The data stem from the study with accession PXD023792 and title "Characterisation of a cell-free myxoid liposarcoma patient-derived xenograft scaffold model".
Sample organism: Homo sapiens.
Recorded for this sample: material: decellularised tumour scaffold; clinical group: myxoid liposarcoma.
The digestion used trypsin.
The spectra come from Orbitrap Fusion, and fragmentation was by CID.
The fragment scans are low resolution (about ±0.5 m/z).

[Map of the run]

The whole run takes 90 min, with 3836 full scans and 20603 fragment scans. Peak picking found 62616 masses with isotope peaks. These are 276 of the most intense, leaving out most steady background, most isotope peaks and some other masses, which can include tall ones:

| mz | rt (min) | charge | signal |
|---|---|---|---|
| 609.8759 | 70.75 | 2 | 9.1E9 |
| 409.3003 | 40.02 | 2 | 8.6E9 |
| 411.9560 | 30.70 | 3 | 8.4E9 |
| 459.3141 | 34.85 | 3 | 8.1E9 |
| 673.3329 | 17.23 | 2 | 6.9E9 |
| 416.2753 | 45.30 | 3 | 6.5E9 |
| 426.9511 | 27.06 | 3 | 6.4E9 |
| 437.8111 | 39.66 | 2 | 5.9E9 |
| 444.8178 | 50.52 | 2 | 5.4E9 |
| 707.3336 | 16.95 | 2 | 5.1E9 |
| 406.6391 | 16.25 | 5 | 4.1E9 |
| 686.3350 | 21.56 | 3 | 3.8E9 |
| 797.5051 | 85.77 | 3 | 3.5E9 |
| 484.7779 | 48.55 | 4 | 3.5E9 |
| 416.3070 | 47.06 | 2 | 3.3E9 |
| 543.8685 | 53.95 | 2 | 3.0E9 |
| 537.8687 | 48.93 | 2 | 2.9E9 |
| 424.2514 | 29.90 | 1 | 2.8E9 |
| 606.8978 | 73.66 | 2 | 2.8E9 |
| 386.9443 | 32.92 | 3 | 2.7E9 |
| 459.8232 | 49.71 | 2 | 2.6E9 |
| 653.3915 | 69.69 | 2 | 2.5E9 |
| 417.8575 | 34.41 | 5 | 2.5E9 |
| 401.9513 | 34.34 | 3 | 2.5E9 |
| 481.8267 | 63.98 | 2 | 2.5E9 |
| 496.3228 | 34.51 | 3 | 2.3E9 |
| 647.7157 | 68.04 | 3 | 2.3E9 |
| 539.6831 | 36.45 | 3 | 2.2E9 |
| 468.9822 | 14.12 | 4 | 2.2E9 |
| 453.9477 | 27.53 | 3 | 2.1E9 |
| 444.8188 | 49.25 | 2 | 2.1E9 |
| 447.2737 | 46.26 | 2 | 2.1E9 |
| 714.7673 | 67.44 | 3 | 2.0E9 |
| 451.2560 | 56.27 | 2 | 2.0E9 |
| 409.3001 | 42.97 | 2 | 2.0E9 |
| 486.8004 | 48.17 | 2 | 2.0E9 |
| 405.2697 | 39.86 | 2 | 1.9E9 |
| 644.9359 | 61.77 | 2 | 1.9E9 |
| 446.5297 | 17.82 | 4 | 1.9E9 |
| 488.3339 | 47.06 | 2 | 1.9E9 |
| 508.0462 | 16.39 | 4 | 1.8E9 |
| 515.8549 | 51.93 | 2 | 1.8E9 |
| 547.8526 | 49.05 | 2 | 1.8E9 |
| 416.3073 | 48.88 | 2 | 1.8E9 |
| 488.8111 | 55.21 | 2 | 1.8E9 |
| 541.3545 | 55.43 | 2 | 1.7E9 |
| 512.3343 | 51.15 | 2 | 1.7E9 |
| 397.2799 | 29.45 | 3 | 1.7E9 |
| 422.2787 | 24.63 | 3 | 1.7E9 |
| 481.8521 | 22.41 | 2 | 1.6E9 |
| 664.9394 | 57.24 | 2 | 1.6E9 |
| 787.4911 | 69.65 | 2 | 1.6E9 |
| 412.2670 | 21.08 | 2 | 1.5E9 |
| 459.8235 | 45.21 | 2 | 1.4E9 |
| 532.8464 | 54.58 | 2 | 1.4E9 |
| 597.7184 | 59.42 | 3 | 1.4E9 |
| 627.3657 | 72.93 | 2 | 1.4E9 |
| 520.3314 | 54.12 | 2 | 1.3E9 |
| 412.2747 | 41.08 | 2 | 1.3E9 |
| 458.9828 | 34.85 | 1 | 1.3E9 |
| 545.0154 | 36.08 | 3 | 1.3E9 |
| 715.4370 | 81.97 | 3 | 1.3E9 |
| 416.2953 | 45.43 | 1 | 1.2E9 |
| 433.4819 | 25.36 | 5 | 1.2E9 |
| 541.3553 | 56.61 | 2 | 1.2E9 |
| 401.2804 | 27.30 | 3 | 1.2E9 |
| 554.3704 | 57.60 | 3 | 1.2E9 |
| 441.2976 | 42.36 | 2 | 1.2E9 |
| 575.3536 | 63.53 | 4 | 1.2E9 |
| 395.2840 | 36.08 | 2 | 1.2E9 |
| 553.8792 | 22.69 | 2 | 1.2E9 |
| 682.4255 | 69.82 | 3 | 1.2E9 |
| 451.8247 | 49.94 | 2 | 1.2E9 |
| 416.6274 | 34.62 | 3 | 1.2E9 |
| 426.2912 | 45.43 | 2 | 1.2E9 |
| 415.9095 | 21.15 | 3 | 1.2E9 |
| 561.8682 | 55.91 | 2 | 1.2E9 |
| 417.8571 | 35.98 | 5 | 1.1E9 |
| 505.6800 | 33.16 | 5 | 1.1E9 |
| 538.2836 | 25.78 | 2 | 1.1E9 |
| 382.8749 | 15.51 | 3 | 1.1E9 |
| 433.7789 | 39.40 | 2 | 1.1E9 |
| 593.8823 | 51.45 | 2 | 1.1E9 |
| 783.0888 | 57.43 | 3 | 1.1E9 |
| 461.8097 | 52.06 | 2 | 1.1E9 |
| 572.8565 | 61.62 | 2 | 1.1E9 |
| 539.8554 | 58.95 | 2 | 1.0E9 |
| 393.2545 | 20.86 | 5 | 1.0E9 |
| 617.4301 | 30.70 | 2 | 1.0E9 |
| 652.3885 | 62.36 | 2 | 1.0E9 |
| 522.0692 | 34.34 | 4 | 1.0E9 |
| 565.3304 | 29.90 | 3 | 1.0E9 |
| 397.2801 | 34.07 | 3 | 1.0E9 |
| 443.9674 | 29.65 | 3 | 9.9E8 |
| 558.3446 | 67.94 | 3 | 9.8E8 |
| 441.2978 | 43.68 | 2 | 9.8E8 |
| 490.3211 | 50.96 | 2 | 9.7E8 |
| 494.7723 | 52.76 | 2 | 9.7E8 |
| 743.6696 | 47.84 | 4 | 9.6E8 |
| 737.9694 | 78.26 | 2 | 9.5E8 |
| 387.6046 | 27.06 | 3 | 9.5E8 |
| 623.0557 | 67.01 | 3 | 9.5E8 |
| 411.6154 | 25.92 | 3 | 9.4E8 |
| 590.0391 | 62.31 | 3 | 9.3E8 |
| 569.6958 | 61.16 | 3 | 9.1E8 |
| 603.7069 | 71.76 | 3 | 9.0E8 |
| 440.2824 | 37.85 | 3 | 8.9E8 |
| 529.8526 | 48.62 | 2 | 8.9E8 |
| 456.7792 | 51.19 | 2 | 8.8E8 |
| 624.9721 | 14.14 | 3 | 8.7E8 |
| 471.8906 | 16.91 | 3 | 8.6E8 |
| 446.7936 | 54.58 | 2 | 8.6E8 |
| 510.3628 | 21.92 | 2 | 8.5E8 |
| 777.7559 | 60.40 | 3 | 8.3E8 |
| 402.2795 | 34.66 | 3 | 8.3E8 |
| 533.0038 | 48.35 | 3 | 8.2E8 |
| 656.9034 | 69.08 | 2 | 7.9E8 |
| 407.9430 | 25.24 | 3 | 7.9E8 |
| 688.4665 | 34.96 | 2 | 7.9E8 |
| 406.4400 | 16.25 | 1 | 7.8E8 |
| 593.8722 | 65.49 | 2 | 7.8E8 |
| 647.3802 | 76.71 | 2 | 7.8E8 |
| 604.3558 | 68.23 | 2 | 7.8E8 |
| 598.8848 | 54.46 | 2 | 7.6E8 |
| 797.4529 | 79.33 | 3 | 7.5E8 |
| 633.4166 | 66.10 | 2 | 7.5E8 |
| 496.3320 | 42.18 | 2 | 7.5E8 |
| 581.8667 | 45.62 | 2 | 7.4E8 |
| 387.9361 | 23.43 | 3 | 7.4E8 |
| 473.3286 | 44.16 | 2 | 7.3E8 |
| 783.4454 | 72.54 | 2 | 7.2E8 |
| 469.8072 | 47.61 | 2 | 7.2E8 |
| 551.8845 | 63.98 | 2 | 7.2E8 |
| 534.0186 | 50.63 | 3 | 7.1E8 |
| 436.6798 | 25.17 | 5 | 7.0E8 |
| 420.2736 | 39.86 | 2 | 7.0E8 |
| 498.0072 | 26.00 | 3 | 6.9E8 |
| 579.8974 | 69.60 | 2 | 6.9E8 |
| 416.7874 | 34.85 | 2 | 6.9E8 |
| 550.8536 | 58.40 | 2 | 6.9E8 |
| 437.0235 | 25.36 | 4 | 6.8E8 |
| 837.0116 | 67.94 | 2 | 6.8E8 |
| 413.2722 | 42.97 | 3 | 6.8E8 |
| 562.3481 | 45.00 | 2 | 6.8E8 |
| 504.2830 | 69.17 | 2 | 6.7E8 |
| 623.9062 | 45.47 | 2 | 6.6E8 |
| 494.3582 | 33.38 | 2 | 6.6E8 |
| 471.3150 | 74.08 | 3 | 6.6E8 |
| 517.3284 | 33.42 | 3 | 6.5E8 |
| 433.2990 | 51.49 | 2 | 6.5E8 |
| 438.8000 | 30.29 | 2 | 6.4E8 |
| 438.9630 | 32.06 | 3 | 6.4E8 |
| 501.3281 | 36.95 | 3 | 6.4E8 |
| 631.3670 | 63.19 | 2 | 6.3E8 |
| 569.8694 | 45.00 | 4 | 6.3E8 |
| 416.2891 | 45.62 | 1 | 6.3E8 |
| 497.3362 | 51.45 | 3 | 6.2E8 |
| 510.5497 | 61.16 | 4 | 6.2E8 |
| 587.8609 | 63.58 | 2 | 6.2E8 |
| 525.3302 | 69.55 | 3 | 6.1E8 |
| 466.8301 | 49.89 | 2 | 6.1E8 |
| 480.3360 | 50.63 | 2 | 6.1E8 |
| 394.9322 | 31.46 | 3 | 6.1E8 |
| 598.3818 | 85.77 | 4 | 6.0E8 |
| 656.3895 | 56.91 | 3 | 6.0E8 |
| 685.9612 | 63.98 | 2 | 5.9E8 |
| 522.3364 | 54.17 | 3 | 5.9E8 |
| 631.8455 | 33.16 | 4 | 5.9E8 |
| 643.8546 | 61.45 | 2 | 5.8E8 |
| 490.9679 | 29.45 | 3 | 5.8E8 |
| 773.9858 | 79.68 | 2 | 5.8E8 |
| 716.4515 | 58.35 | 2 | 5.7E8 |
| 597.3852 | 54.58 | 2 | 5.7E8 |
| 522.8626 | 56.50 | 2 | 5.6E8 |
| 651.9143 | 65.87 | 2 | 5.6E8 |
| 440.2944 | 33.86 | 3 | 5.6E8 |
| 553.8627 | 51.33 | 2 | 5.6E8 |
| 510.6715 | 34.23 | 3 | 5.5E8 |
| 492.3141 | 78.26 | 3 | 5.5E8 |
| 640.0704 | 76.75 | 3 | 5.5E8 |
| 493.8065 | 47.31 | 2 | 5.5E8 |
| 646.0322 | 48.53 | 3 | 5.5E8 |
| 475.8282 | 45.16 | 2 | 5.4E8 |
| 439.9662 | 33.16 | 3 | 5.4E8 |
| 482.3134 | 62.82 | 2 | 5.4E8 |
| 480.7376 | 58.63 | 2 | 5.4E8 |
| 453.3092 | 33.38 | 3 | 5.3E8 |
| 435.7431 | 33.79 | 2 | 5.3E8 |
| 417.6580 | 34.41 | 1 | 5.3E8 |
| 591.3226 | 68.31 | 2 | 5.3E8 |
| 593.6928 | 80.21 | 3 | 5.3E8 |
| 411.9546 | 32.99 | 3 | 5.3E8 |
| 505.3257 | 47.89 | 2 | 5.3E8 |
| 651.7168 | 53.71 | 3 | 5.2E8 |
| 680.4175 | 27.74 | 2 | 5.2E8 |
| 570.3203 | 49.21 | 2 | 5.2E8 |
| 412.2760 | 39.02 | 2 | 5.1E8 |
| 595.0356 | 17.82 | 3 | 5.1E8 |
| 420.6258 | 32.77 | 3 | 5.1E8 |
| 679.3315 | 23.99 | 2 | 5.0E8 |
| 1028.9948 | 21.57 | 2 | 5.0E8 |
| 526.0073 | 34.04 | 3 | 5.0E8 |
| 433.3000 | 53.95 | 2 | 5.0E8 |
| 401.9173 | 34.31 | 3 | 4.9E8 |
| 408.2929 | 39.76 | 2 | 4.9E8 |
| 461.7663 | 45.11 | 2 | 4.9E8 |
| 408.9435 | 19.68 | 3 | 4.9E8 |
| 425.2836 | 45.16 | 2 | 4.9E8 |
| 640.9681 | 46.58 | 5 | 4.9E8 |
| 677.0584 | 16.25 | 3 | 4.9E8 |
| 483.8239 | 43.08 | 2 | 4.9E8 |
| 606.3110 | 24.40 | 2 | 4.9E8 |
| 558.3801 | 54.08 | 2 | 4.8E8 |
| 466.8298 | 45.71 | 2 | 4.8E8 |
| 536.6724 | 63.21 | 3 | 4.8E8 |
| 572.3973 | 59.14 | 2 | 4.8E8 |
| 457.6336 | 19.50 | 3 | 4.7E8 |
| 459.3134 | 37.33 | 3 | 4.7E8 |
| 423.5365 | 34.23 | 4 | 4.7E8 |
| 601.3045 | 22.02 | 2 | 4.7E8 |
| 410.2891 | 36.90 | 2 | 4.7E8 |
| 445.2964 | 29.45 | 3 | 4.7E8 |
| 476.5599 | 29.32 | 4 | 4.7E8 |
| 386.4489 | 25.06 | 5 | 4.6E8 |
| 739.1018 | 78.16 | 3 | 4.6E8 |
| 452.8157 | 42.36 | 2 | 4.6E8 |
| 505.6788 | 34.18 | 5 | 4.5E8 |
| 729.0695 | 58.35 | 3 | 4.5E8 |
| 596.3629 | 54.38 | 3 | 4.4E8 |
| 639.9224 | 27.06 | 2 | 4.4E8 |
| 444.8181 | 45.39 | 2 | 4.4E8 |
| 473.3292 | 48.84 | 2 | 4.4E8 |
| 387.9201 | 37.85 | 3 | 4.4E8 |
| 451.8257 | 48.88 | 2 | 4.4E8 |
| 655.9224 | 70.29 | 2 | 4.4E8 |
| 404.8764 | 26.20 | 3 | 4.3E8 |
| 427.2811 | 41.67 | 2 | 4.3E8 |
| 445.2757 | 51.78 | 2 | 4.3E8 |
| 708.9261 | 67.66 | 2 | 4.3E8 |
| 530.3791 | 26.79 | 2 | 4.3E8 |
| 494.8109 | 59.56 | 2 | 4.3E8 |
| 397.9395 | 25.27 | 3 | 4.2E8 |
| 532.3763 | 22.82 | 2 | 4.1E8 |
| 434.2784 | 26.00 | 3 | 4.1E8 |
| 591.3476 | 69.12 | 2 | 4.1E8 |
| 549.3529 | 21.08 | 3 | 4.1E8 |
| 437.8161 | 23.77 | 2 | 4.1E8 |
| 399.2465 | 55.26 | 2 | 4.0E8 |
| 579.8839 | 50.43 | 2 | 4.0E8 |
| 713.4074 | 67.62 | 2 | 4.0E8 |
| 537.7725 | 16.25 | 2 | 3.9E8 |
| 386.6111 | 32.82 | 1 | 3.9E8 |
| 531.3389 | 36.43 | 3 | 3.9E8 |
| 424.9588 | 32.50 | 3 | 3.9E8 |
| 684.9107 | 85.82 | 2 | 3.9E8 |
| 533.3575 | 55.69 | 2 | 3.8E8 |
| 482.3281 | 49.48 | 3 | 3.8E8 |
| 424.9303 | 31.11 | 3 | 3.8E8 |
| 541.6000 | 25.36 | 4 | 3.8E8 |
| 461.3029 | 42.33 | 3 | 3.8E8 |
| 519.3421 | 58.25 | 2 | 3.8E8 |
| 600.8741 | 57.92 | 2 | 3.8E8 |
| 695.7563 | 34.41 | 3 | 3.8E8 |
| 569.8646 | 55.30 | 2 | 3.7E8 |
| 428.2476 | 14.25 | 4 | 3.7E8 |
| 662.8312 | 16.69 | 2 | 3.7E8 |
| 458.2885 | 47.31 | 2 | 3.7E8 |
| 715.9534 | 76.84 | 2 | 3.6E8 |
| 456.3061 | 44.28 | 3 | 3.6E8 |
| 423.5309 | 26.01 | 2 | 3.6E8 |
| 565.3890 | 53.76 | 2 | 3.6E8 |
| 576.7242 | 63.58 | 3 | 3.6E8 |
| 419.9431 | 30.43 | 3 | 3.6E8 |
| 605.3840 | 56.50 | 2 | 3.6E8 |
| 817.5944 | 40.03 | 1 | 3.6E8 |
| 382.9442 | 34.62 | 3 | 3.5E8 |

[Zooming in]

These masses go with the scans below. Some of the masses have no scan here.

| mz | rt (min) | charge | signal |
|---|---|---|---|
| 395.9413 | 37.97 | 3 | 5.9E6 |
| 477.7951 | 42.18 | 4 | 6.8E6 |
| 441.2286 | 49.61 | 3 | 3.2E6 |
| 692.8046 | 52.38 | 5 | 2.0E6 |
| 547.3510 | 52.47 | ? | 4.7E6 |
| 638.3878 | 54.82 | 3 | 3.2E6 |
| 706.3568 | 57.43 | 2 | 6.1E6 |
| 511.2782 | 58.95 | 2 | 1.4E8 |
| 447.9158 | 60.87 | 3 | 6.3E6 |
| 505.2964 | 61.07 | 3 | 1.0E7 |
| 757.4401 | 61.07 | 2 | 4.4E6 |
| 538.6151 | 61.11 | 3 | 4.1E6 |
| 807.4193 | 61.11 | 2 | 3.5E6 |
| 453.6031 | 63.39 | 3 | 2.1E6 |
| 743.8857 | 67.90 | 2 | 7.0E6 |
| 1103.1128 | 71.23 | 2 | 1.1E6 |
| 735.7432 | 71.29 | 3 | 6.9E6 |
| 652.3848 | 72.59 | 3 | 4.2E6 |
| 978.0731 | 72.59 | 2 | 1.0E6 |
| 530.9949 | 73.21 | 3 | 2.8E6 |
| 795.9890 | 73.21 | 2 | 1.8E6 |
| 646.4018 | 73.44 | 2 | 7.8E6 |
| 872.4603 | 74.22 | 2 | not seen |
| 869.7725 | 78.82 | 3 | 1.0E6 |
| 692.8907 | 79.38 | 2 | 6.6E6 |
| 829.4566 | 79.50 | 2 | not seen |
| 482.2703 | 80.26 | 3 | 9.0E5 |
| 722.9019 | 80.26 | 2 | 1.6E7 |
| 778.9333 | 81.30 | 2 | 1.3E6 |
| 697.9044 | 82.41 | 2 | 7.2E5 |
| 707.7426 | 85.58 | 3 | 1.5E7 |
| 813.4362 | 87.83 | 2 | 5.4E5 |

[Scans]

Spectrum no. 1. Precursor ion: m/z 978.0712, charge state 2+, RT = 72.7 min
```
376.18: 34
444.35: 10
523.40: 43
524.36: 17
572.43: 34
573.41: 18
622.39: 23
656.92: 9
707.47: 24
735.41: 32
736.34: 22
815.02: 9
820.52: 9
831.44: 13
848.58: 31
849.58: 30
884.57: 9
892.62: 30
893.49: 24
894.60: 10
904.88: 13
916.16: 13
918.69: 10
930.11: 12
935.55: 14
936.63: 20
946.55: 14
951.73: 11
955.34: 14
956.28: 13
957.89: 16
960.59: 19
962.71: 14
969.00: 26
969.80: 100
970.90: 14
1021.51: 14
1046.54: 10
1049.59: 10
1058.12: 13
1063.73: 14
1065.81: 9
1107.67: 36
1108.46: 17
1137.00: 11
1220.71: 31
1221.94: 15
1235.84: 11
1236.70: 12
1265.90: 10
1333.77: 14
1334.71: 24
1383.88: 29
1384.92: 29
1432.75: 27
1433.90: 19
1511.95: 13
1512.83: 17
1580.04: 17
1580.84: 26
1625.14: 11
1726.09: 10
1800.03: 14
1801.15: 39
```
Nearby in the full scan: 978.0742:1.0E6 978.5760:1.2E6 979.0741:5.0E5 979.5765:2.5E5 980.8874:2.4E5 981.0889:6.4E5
Ions assigned:
376.18 → y1
444.35 → b2
523.40 → y2
524.36 → y2 isotope
572.43 → b3
622.39 → y3
707.47 → a4
735.41 → b4
820.52 → a5
831.44 → b5-NH3
848.58 → b5
892.62 → y6
935.55 → b6
969.00 → prec-H2O++
1046.54 → b7-NH3
1063.73 → b7
1107.67 → y8
1220.71 → y9
1333.77 → b10
1383.88 → y10
1384.92 → y10 isotope
1432.75 → b11
1433.90 → b11 isotope
1511.95 → y11
1580.04 → b12
Top candidate: (+229.16)-TLQYLSQGNVVFK(+229.16)
Match probability: 99%
Other possibilities: nothing close

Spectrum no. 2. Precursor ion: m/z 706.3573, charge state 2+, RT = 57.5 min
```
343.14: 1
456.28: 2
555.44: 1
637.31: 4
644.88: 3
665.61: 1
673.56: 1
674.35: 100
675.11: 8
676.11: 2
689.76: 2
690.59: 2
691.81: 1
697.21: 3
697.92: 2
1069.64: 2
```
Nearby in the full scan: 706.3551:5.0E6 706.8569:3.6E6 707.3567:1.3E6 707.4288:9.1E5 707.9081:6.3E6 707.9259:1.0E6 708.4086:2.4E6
Ions assigned:
555.44 → b3
697.21 → prec-H2O++
Top candidate: (+229.16)-LLVSM(+15.99)C(+45.99)QGNR
Match probability: 90%
Other possibilities: nothing close

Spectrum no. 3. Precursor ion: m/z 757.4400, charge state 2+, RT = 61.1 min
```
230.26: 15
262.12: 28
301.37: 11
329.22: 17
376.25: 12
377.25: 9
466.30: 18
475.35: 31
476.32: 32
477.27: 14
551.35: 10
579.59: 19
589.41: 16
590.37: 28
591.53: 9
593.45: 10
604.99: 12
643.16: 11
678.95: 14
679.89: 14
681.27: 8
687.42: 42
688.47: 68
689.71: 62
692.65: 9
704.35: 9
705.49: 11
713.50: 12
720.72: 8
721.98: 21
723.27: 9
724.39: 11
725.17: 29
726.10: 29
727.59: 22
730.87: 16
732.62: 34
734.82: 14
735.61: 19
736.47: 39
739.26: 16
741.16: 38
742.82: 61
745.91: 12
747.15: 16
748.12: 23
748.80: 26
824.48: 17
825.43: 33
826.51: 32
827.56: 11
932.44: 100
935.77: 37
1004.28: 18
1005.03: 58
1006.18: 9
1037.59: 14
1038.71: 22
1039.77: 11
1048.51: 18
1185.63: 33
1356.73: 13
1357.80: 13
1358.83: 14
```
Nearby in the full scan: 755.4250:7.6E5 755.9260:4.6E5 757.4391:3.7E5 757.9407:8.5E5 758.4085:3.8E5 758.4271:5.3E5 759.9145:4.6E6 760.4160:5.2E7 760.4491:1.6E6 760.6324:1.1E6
Ions assigned:
301.37 → a1
329.22 → b1
376.25 → y1
475.35 → y2
590.37 → y3
591.53 → y3 isotope
593.45 → y8++
687.42 → y4
824.48 → y5
1185.63 → y8
Top candidate: (+229.16)-VC(+45.99)LVHPDVK(+229.16)
Match probability: 90%
Other possibilities: nothing close

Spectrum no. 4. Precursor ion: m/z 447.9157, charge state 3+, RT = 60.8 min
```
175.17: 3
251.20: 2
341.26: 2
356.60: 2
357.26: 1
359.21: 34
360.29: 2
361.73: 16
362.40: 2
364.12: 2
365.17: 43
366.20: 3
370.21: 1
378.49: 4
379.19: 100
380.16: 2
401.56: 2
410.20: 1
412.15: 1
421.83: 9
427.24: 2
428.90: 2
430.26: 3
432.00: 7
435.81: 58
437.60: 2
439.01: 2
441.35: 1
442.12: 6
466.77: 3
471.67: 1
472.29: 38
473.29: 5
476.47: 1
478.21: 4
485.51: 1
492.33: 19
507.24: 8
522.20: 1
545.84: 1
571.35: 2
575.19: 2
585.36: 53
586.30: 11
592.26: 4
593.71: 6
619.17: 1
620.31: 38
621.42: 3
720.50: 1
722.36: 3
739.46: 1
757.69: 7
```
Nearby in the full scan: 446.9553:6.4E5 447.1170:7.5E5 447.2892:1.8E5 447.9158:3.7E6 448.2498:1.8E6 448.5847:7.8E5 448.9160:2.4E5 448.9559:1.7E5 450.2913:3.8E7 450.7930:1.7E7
Ions assigned:
175.17 → y1
359.21 → y3
360.29 → y3 isotope
361.73 → y6++
379.19 → b1 or b4++
435.81 → b5++
472.29 → y4
492.33 → b6++
507.24 → b2
585.36 → y5
586.30 → y5 isotope
592.26 → a3
620.31 → b3
621.42 → b3 isotope
722.36 → y6
Top candidate: (+229.16)-C(+45.99)QLHLLPSR
Match probability: 99%
Other possibilities: nothing close

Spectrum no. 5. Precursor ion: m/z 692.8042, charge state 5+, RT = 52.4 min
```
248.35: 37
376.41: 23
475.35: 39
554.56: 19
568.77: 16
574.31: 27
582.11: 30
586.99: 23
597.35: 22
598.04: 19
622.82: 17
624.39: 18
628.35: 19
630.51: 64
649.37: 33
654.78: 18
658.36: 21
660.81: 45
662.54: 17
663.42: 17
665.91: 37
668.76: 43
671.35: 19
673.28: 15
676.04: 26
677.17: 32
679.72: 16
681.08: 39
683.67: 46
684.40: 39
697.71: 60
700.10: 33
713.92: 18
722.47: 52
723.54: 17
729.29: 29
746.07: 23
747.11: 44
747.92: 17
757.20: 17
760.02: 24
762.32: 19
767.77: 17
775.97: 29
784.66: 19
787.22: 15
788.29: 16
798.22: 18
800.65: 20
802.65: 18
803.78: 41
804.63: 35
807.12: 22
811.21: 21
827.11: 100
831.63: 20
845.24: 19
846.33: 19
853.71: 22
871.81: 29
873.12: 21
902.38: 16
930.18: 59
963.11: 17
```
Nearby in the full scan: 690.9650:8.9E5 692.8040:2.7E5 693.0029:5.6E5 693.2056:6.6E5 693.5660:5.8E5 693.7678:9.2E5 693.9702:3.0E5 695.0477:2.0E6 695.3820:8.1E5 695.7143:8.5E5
Ions assigned: nothing assigned
Top candidate: unassigned

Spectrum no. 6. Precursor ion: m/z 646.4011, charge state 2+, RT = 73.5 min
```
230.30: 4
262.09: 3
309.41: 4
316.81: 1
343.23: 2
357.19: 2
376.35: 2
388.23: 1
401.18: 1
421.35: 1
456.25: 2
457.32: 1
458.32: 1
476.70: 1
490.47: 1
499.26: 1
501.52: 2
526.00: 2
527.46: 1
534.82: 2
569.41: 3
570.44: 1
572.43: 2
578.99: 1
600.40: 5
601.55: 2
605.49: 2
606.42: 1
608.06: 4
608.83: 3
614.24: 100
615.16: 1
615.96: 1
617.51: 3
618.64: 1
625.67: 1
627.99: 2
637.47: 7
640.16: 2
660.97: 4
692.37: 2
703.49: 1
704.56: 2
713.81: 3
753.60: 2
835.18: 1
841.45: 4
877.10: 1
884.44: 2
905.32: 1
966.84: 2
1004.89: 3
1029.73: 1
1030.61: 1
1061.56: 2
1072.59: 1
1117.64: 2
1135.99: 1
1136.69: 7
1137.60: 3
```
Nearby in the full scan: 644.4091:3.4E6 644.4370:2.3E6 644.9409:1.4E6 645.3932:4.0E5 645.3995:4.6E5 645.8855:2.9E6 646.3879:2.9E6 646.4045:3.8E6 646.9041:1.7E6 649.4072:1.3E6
Ions assigned:
501.52 → b3
600.40 → b4
601.55 → b4 isotope
637.47 → prec-H2O++
692.37 → y5
841.45 → b6
1117.64 → b8
Top candidate: (+229.16)-SALVLQYLR
Match probability: 90%
Other possibilities: nothing close

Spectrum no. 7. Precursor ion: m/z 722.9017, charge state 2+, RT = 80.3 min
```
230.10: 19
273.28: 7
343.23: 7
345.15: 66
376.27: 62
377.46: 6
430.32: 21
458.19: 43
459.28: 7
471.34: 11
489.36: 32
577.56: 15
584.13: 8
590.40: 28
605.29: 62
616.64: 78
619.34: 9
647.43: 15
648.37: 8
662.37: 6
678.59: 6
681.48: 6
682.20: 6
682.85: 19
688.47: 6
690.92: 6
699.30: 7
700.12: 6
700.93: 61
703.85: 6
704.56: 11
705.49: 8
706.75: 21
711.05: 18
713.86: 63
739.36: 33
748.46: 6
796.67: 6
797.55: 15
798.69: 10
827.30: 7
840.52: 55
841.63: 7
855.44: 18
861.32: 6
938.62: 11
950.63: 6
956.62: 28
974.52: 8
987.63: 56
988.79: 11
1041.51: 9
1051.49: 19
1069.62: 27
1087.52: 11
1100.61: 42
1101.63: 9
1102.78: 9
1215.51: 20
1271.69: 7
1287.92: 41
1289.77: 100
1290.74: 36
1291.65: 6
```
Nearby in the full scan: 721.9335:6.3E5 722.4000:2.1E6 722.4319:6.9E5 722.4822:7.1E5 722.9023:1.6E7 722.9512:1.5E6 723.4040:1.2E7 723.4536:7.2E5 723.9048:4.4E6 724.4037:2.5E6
Ions assigned:
345.15 → b1
376.27 → y1
377.46 → y1 isotope
430.32 → a2
458.19 → b2
459.28 → b2 isotope
471.34 → y2-H2O
489.36 → y2
590.40 → y3
605.29 → b3
688.47 → b4-H2O
713.86 → prec-H2O++
739.36 → y4
827.30 → a5
840.52 → y5
841.63 → y5 isotope
855.44 → b5
938.62 → b6-H2O
956.62 → b6
987.63 → y6
988.79 → y6 isotope
1041.51 → a7
1051.49 → b7-H2O
1069.62 → b7
1100.61 → y7
1101.63 → y7 isotope
Top candidate: (+229.16)-DLFTC(+45.99)TIK(+229.16)
Match probability: 99%
Other possibilities: nothing close

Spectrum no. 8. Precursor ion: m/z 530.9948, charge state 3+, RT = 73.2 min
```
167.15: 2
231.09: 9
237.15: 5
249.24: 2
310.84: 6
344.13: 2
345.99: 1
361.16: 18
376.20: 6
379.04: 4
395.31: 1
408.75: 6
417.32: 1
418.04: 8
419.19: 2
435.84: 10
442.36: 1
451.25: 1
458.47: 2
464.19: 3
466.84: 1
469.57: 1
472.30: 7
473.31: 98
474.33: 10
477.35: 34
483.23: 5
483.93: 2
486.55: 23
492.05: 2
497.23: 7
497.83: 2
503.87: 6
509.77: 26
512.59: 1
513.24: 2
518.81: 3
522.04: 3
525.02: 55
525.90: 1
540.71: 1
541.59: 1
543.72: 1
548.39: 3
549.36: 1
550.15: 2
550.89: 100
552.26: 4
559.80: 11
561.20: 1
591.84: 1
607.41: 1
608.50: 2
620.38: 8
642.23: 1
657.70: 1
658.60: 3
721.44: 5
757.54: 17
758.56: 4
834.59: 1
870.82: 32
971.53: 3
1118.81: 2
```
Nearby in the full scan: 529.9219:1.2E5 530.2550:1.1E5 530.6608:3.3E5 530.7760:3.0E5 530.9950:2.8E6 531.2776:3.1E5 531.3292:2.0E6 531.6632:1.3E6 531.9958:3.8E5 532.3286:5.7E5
Ions assigned:
237.15 → y2++
310.84 → y3++
361.16 → y4++
376.20 → y1
408.75 → y5-H2O++
418.04 → y5++
435.84 → b6++
473.31 → y2
474.33 → y2 isotope
477.35 → b7-H2O++
486.55 → b7++
525.02 → prec-H2O+++
550.89 → b8-H2O++
559.80 → b8++
620.38 → y3
658.60 → b4
721.44 → y4
757.54 → b5
758.56 → b5 isotope
971.53 → b7
Top candidate: (+229.16)-FAPIVLTM(+15.99)PK(+229.16)
Match probability: 99%
Other possibilities: nothing close

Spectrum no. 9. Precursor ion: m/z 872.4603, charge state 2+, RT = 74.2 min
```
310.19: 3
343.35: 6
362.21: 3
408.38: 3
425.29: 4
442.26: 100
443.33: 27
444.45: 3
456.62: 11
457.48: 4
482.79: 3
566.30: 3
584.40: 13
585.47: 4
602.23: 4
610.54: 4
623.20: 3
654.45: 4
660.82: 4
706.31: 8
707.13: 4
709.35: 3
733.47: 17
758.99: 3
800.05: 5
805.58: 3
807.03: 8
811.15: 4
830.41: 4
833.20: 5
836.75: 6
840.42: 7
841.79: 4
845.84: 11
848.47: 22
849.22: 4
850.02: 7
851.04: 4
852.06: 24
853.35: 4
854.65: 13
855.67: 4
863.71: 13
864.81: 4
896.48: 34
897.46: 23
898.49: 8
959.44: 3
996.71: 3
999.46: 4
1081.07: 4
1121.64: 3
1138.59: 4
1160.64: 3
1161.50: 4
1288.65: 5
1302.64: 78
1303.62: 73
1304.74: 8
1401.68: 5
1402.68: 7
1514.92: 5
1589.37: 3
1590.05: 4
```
Ions assigned:
343.35 → b1
425.29 → y4-NH3
442.26 → y4
443.33 → y4 isotope
584.40 → b3
585.47 → b3 isotope
654.45 → y6
733.47 → b4
830.41 → y8-H2O
848.47 → y8
863.71 → prec-H2O++
896.48 → b5
897.46 → b5 isotope
1160.64 → y10
1288.65 → y11
1302.64 → b9
1303.62 → b9 isotope
1401.68 → y12
Top candidate: (+229.16)-LLQC(+45.99)YPPPDPAVR
Match probability: 99%
Other possibilities: nothing close

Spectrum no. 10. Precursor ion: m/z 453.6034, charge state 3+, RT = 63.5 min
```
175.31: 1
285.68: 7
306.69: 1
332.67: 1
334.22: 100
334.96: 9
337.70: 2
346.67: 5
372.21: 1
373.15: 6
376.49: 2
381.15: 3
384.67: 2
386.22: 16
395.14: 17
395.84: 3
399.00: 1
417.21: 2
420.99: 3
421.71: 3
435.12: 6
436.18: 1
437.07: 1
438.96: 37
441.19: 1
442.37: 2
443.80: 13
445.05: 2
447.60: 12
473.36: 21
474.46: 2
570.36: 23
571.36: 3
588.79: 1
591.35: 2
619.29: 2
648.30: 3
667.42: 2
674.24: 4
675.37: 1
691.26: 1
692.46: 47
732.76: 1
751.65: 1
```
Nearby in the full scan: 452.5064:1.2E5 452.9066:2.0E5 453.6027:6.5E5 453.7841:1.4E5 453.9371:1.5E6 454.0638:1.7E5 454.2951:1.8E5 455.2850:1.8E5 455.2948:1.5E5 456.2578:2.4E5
Ions assigned:
285.68 → y3++
334.22 → y4++
346.67 → b4++
384.67 → y5++
386.22 → b5-H2O++
395.14 → b5++
443.80 → b6++
447.60 → prec-H2O+++
473.36 → y2
474.46 → y2 isotope
570.36 → y3
571.36 → y3 isotope
591.35 → b3
667.42 → y4
692.46 → b4
Top candidate: (+229.16)-VLC(+45.99)TPPPK(+229.16)
Match probability: 99%
Other possibilities: nothing close

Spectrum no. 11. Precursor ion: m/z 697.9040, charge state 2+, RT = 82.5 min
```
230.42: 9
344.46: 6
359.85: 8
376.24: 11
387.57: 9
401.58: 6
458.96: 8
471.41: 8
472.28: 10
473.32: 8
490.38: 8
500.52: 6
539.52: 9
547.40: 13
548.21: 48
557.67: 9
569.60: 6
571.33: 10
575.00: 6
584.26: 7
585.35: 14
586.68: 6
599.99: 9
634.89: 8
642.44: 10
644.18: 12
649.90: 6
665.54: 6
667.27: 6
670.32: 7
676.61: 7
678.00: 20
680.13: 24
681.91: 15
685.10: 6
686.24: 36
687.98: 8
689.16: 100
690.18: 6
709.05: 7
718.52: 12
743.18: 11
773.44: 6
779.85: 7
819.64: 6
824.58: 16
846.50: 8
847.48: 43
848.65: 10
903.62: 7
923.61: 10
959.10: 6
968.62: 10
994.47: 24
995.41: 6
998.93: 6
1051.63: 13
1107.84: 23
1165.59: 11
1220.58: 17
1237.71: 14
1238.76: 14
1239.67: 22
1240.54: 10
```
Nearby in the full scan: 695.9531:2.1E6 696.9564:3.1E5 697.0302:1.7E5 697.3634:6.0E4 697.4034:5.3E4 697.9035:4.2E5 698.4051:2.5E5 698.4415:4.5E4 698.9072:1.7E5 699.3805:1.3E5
Ions assigned:
344.46 → b1
472.28 → b2
548.21 → y4
571.33 → b3
689.16 → prec-H2O++
718.52 → b4
824.58 → y6
847.48 → b5
848.65 → b5 isotope
923.61 → y7
994.47 → b6
995.41 → b6 isotope
1051.63 → y8
1107.84 → b7
1220.58 → b8
Top candidate: (+229.16)-NQVFEFLIR
Match probability: 99%
Other possibilities: nothing close

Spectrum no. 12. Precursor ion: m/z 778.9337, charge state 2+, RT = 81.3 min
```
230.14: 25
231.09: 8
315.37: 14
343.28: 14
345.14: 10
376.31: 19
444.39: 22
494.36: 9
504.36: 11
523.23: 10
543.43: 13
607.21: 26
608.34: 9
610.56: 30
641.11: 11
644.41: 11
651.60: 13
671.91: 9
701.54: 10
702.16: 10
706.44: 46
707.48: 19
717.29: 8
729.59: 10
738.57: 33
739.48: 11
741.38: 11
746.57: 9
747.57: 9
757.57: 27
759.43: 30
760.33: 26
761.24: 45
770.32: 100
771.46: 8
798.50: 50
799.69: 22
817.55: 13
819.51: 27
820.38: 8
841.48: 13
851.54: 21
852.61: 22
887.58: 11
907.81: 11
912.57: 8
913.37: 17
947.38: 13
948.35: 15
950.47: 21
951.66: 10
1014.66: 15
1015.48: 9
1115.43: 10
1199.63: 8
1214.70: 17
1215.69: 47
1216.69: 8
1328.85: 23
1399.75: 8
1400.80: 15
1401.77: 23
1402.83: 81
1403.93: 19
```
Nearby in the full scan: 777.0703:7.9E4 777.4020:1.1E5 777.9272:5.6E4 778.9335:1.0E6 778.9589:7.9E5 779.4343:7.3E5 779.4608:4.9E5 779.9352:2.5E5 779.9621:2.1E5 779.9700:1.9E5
Ions assigned:
345.14 → b1
376.31 → y1
494.36 → b2
523.23 → y2
607.21 → b3
608.34 → b3 isotope
610.56 → y3
706.44 → b4
707.48 → b4 isotope
738.57 → y4
739.48 → y4 isotope
770.32 → prec-H2O++
819.51 → b5
820.38 → b5 isotope
851.54 → y5
947.38 → b6
950.47 → y6
951.66 → y6 isotope
Top candidate: (+229.16)-DC(+45.99)LVLQSFK(+229.16)
Match probability: 99%
Other possibilities: nothing close

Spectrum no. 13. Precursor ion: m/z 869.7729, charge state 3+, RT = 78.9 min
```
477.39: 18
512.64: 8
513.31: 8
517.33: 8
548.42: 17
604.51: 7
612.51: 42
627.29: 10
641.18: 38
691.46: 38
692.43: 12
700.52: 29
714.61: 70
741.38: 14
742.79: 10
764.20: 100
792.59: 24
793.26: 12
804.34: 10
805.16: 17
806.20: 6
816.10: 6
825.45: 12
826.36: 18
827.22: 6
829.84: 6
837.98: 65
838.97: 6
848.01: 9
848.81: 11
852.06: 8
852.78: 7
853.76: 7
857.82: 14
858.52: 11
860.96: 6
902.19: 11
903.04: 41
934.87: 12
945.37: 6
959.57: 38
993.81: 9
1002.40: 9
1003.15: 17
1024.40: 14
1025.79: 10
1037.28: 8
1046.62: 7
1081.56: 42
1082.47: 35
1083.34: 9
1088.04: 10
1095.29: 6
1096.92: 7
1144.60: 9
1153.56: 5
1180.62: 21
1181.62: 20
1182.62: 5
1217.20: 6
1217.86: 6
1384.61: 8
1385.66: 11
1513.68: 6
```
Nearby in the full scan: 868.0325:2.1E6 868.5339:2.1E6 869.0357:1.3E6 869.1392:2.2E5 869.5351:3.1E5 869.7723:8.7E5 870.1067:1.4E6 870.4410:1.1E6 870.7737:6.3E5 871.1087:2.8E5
Ions assigned:
477.39 → b6++
512.64 → b7++ or y9++
517.33 → y4
548.42 → b8++
604.51 → y5
612.51 → b9++
627.29 → b3
641.18 → b10++
691.46 → y6
692.43 → y6 isotope
714.61 → b11++
741.38 → b4
764.20 → b12++
792.59 → y15++ or b13++
804.34 → y7
857.82 → b14-H2O++
902.19 → b15++
1002.40 → b17++
1024.40 → y9 or b7
1081.56 → y10
1082.47 → y10 isotope
1153.56 → b20++
1180.62 → y11
1217.20 → b21++
1384.61 → y13
Top candidate: (+229.16)-FLHNPDAAQGFVGC(+45.99)ALSSTIQR
Match probability: 99%
Other possibilities: nothing close

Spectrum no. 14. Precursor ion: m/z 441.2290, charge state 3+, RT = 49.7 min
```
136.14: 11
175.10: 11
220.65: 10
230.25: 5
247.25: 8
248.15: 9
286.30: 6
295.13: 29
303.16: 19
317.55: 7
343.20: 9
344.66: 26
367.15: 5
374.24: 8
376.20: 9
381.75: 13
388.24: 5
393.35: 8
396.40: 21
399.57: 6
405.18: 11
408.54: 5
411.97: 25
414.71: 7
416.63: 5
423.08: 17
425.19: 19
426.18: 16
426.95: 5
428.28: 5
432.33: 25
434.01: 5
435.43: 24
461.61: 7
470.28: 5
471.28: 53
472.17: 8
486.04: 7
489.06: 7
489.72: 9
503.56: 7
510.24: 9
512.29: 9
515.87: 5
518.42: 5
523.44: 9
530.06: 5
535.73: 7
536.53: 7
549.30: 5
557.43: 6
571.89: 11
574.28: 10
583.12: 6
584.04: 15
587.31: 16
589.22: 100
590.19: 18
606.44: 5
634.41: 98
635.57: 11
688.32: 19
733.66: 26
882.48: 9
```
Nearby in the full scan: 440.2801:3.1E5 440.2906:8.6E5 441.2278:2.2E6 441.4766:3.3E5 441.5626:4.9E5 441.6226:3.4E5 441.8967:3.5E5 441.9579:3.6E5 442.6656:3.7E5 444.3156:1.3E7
Ions assigned:
136.14 → Imm-Y
175.10 → y1
220.65 → y3++
295.13 → y4++
303.16 → y2
344.66 → y5++
367.15 → b5++
435.43 → prec-H2O+++
461.61 → y7++
471.28 → b3
472.17 → b3 isotope
510.24 → b7++
518.42 → y8++
574.28 → b8++
589.22 → y4
590.19 → y4 isotope
634.41 → b4
635.57 → b4 isotope
688.32 → y5
882.48 → b6
Top candidate: (+229.16)-GLAYVC(+45.99)HQR
Match probability: 99%
Other possibilities: nothing close

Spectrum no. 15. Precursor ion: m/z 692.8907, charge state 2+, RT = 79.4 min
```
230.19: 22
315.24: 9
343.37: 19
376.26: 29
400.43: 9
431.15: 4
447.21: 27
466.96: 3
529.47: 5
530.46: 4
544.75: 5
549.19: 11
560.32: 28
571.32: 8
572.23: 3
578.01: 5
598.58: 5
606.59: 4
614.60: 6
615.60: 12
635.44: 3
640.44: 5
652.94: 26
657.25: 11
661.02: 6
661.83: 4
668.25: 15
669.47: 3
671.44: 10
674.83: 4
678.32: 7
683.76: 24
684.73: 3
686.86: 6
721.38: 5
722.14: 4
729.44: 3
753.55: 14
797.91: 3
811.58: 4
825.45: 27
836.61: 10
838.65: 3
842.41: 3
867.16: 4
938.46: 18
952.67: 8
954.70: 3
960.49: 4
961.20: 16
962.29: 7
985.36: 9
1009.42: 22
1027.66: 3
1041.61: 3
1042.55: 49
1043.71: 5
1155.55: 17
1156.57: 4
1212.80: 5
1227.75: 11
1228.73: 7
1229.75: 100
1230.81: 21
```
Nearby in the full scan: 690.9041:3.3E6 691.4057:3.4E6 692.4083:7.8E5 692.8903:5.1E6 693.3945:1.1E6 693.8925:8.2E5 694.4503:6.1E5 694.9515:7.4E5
Ions assigned:
315.24 → a1
343.37 → b1
376.26 → y1
400.43 → b2
447.21 → y2
549.19 → b3
560.32 → y3
668.25 → a4
671.44 → y4-H2O
678.32 → b4-H2O
683.76 → prec-H2O++
825.45 → b5
836.61 → y5
938.46 → b6
985.36 → y6
1009.42 → b7
1042.55 → y7
1043.71 → y7 isotope
Top candidate: (+229.16)-LGC(+45.99)FEIAK(+229.16)
Match probability: 99%
Other possibilities: nothing close

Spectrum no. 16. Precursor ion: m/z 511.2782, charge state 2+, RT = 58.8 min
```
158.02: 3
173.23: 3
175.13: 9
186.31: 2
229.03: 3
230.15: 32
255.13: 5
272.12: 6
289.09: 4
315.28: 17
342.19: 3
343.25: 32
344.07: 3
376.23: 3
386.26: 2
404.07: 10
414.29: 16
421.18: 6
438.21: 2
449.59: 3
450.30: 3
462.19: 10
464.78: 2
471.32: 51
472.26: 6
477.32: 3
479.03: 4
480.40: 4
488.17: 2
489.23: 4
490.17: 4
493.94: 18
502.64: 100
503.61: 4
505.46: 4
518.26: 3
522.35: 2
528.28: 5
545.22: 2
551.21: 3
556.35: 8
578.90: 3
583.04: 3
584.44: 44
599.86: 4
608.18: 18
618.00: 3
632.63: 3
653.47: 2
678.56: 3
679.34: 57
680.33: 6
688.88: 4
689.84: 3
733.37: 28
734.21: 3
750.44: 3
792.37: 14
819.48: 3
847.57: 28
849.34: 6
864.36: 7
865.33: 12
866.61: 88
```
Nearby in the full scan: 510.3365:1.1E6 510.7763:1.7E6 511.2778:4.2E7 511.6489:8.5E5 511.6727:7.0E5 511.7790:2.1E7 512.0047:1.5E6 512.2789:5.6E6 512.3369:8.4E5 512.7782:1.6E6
Ions assigned:
175.13 → y1
272.12 → y2-NH3
289.09 → y2
315.28 → a1
343.25 → b1
386.26 → a2
414.29 → b2
421.18 → y3-NH3
438.21 → y3
471.32 → b3
472.26 → b3 isotope
502.64 → prec-H2O++
551.21 → y4
556.35 → a4
584.44 → b4
608.18 → y5
679.34 → y6
680.33 → y6 isotope
733.37 → b5
734.21 → b5 isotope
819.48 → a6
847.57 → b6
Top candidate: (+229.16)-IAGLC(+45.99)NR
Match probability: 99%
Other possibilities: nothing close

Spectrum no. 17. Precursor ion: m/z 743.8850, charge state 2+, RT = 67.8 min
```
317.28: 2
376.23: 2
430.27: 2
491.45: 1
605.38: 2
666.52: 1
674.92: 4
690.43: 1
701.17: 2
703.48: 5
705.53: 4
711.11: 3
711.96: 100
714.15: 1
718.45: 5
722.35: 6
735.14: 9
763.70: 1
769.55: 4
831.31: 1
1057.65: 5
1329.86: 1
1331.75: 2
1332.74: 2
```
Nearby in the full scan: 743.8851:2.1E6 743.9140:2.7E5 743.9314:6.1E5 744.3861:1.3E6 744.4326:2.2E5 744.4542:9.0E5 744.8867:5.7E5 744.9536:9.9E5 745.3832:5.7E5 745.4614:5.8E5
Ions assigned:
376.23 → y1
605.38 → b3
718.45 → b4
735.14 → prec-H2O++
769.55 → y4
Top candidate: (+229.16)-NFNLPM(+15.99)C(+45.99)K(+229.16)
Match probability: 90%
Other possibilities: nothing close

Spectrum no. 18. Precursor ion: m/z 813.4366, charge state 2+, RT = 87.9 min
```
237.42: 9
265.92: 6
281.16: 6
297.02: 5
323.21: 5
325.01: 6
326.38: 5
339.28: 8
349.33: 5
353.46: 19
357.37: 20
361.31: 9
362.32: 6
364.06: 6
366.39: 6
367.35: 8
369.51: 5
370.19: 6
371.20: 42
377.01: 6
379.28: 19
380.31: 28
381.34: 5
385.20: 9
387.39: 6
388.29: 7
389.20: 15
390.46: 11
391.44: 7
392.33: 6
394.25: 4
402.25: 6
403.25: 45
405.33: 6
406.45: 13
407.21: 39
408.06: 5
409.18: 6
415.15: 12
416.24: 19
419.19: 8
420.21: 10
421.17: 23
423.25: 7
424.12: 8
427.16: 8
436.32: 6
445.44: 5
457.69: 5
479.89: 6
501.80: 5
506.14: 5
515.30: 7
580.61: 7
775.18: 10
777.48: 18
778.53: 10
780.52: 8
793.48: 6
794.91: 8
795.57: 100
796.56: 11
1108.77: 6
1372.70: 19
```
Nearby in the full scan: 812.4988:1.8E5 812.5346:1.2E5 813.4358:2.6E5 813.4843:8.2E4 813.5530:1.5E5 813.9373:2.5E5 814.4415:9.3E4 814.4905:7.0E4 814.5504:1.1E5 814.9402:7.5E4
Ions assigned: nothing assigned
Top candidate: unidentified

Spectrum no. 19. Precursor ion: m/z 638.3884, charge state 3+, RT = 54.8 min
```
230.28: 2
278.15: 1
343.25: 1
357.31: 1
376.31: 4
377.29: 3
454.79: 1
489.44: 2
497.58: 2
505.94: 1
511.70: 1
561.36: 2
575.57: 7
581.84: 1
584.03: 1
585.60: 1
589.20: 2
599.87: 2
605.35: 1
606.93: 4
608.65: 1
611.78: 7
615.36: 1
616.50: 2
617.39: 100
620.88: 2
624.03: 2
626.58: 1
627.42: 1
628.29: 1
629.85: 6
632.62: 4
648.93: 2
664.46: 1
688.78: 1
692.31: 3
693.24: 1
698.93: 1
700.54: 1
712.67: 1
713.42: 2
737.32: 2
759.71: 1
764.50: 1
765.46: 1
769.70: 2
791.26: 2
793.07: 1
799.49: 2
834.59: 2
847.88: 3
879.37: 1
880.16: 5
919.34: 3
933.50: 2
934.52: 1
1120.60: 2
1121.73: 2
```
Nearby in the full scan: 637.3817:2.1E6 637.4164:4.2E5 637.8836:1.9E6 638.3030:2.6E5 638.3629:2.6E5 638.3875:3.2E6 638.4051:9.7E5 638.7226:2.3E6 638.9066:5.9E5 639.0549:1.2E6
Ions assigned:
376.31 → y1
489.44 → y2
575.57 → b6++
617.39 → y3
632.62 → prec-H2O+++
769.70 → b9++
Top candidate: (+229.16)-K(+229.16)FSSIQM(+15.99)QLK(+229.16)
Match probability: 95%
Other possibilities: nothing close

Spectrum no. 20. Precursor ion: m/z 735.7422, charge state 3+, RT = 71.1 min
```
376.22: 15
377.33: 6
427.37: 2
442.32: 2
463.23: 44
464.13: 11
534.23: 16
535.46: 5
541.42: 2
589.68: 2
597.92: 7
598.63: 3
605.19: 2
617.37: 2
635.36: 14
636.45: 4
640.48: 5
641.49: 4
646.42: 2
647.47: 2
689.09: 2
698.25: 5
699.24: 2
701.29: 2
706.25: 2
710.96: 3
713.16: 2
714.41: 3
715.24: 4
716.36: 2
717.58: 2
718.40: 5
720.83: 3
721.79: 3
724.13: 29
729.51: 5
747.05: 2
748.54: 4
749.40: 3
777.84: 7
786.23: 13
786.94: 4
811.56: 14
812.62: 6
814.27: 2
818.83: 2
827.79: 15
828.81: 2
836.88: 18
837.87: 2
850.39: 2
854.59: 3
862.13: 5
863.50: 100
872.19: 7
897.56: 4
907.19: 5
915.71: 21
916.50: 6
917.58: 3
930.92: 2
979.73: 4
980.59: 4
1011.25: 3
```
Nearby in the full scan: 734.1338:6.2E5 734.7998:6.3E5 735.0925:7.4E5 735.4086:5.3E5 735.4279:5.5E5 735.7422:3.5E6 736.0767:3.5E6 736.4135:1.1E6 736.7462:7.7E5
Ions assigned:
376.22 → y1
442.32 → b2
463.23 → y2
464.13 → y2 isotope
534.23 → y3
617.37 → y4-H2O
635.36 → y4
636.45 → y4 isotope
748.54 → y5
786.23 → b13++
811.56 → b6
812.62 → b6 isotope
836.88 → b14++
897.56 → y6
915.71 → b16++
979.73 → b8
Top candidate: (+229.16)-VIVVGNPANTNC(+45.99)LTASK(+229.16)
Match probability: 99%
Other possibilities: nothing close

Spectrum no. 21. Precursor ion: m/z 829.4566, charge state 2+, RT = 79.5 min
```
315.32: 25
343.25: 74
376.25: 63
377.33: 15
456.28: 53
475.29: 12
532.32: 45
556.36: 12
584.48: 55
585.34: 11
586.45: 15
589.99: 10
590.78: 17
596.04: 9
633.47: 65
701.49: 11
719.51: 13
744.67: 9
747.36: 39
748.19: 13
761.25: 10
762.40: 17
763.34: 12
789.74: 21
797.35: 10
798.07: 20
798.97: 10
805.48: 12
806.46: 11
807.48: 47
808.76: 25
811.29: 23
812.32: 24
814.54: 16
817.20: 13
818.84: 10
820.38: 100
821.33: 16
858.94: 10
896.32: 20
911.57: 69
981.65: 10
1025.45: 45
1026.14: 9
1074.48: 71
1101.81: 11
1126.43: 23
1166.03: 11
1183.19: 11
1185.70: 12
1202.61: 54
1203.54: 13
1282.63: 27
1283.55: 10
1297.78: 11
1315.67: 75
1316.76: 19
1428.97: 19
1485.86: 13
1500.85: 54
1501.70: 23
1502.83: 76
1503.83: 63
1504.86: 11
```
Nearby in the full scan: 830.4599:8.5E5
Ions assigned:
315.32 → a1
343.25 → b1
376.25 → y1
377.33 → y1 isotope
456.28 → b2
475.29 → y2
532.32 → y3
556.36 → a3
584.48 → b3
585.34 → b3 isotope
633.47 → y4
719.51 → a4
747.36 → b4
748.19 → b4 isotope
762.40 → y5
820.38 → prec-H2O++
896.32 → b5
911.57 → y6
1025.45 → b6
1074.48 → y7
1126.43 → b7
1202.61 → y8
1203.54 → y8 isotope
1282.63 → b9
1283.55 → b9 isotope
1315.67 → y9
1316.76 → y9 isotope
Top candidate: (+229.16)-LLQYC(+45.99)ETGVK(+229.16)
Match probability: 99%
Other possibilities: nothing close

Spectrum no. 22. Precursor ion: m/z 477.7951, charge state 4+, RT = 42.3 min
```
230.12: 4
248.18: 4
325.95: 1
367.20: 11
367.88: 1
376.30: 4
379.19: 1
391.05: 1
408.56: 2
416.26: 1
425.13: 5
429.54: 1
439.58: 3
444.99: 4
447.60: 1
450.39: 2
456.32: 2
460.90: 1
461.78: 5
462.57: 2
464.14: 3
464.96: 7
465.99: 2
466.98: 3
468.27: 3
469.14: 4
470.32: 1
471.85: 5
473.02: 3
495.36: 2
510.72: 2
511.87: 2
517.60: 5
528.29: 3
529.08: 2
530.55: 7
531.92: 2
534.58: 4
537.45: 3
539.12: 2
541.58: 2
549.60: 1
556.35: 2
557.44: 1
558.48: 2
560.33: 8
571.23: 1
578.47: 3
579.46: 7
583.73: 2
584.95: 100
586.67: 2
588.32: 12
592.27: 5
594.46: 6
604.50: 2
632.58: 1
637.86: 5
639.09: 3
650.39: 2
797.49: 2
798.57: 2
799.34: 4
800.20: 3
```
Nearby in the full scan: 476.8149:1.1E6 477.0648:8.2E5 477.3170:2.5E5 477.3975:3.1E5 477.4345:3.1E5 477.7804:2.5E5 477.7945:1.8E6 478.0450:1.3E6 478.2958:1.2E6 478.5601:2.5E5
Ions assigned:
367.20 → y2++
376.30 → y1
588.32 → b6++
Top candidate: (+229.16)-C(+45.99)IK(+229.16)PNDK(+229.16)K(+229.16)
Match probability: 98%
Other possibilities: nothing close

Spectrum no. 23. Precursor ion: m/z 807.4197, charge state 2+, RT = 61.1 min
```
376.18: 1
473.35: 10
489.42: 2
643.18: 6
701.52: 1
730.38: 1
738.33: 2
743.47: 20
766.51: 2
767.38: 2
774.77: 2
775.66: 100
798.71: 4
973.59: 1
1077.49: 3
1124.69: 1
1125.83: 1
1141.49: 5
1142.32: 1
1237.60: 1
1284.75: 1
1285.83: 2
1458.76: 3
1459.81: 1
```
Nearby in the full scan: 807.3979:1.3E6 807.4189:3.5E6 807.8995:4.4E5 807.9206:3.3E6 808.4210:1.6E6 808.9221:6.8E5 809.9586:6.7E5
Ions assigned:
376.18 → y1
473.35 → y2
643.18 → y4
1141.49 → b8
1142.32 → b8 isotope
Top candidate: (+229.16)-LNC(+45.99)M(+15.99)AM(+15.99)GIPK(+229.16)
Match probability: 90%
Other possibilities: nothing close

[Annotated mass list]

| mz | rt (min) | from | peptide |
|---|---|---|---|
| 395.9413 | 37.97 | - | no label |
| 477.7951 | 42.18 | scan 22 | (+229.16)-C(+45.99)IK(+229.16)PNDK(+229.16)K(+229.16) |
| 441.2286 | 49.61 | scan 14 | (+229.16)-GLAYVC(+45.99)HQR |
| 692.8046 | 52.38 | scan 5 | no label |
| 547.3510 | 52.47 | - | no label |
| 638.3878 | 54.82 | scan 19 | (+229.16)-K(+229.16)FSSIQM(+15.99)QLK(+229.16) |
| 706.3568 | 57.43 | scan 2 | (+229.16)-LLVSM(+15.99)C(+45.99)QGNR |
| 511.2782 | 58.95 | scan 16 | (+229.16)-IAGLC(+45.99)NR |
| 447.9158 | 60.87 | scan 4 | (+229.16)-C(+45.99)QLHLLPSR |
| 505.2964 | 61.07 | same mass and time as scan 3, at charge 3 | (+229.16)-VC(+45.99)LVHPDVK(+229.16) |
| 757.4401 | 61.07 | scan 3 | (+229.16)-VC(+45.99)LVHPDVK(+229.16) |
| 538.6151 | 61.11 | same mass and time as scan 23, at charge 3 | (+229.16)-LNC(+45.99)M(+15.99)AM(+15.99)GIPK(+229.16) |
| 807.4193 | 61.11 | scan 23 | (+229.16)-LNC(+45.99)M(+15.99)AM(+15.99)GIPK(+229.16) |
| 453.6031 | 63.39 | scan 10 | (+229.16)-VLC(+45.99)TPPPK(+229.16) |
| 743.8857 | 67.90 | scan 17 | (+229.16)-NFNLPM(+15.99)C(+45.99)K(+229.16) |
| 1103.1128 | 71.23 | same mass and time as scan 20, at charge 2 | (+229.16)-VIVVGNPANTNC(+45.99)LTASK(+229.16) |
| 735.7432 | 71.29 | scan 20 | (+229.16)-VIVVGNPANTNC(+45.99)LTASK(+229.16) |
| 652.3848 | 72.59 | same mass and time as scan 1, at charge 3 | (+229.16)-TLQYLSQGNVVFK(+229.16) |
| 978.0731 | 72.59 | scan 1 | (+229.16)-TLQYLSQGNVVFK(+229.16) |
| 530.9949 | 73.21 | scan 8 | (+229.16)-FAPIVLTM(+15.99)PK(+229.16) |
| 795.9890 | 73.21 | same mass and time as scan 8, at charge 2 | (+229.16)-FAPIVLTM(+15.99)PK(+229.16) |
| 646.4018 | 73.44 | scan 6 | (+229.16)-SALVLQYLR |
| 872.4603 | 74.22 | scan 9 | (+229.16)-LLQC(+45.99)YPPPDPAVR |
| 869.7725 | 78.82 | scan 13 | (+229.16)-FLHNPDAAQGFVGC(+45.99)ALSSTIQR |
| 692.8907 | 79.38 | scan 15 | (+229.16)-LGC(+45.99)FEIAK(+229.16) |
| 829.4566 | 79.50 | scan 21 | (+229.16)-LLQYC(+45.99)ETGVK(+229.16) |
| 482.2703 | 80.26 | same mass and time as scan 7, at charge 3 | (+229.16)-DLFTC(+45.99)TIK(+229.16) |
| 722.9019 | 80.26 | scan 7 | (+229.16)-DLFTC(+45.99)TIK(+229.16) |
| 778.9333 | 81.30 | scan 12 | (+229.16)-DC(+45.99)LVLQSFK(+229.16) |
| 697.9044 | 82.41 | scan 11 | (+229.16)-NQVFEFLIR |
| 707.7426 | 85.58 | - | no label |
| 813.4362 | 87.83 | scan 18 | no label |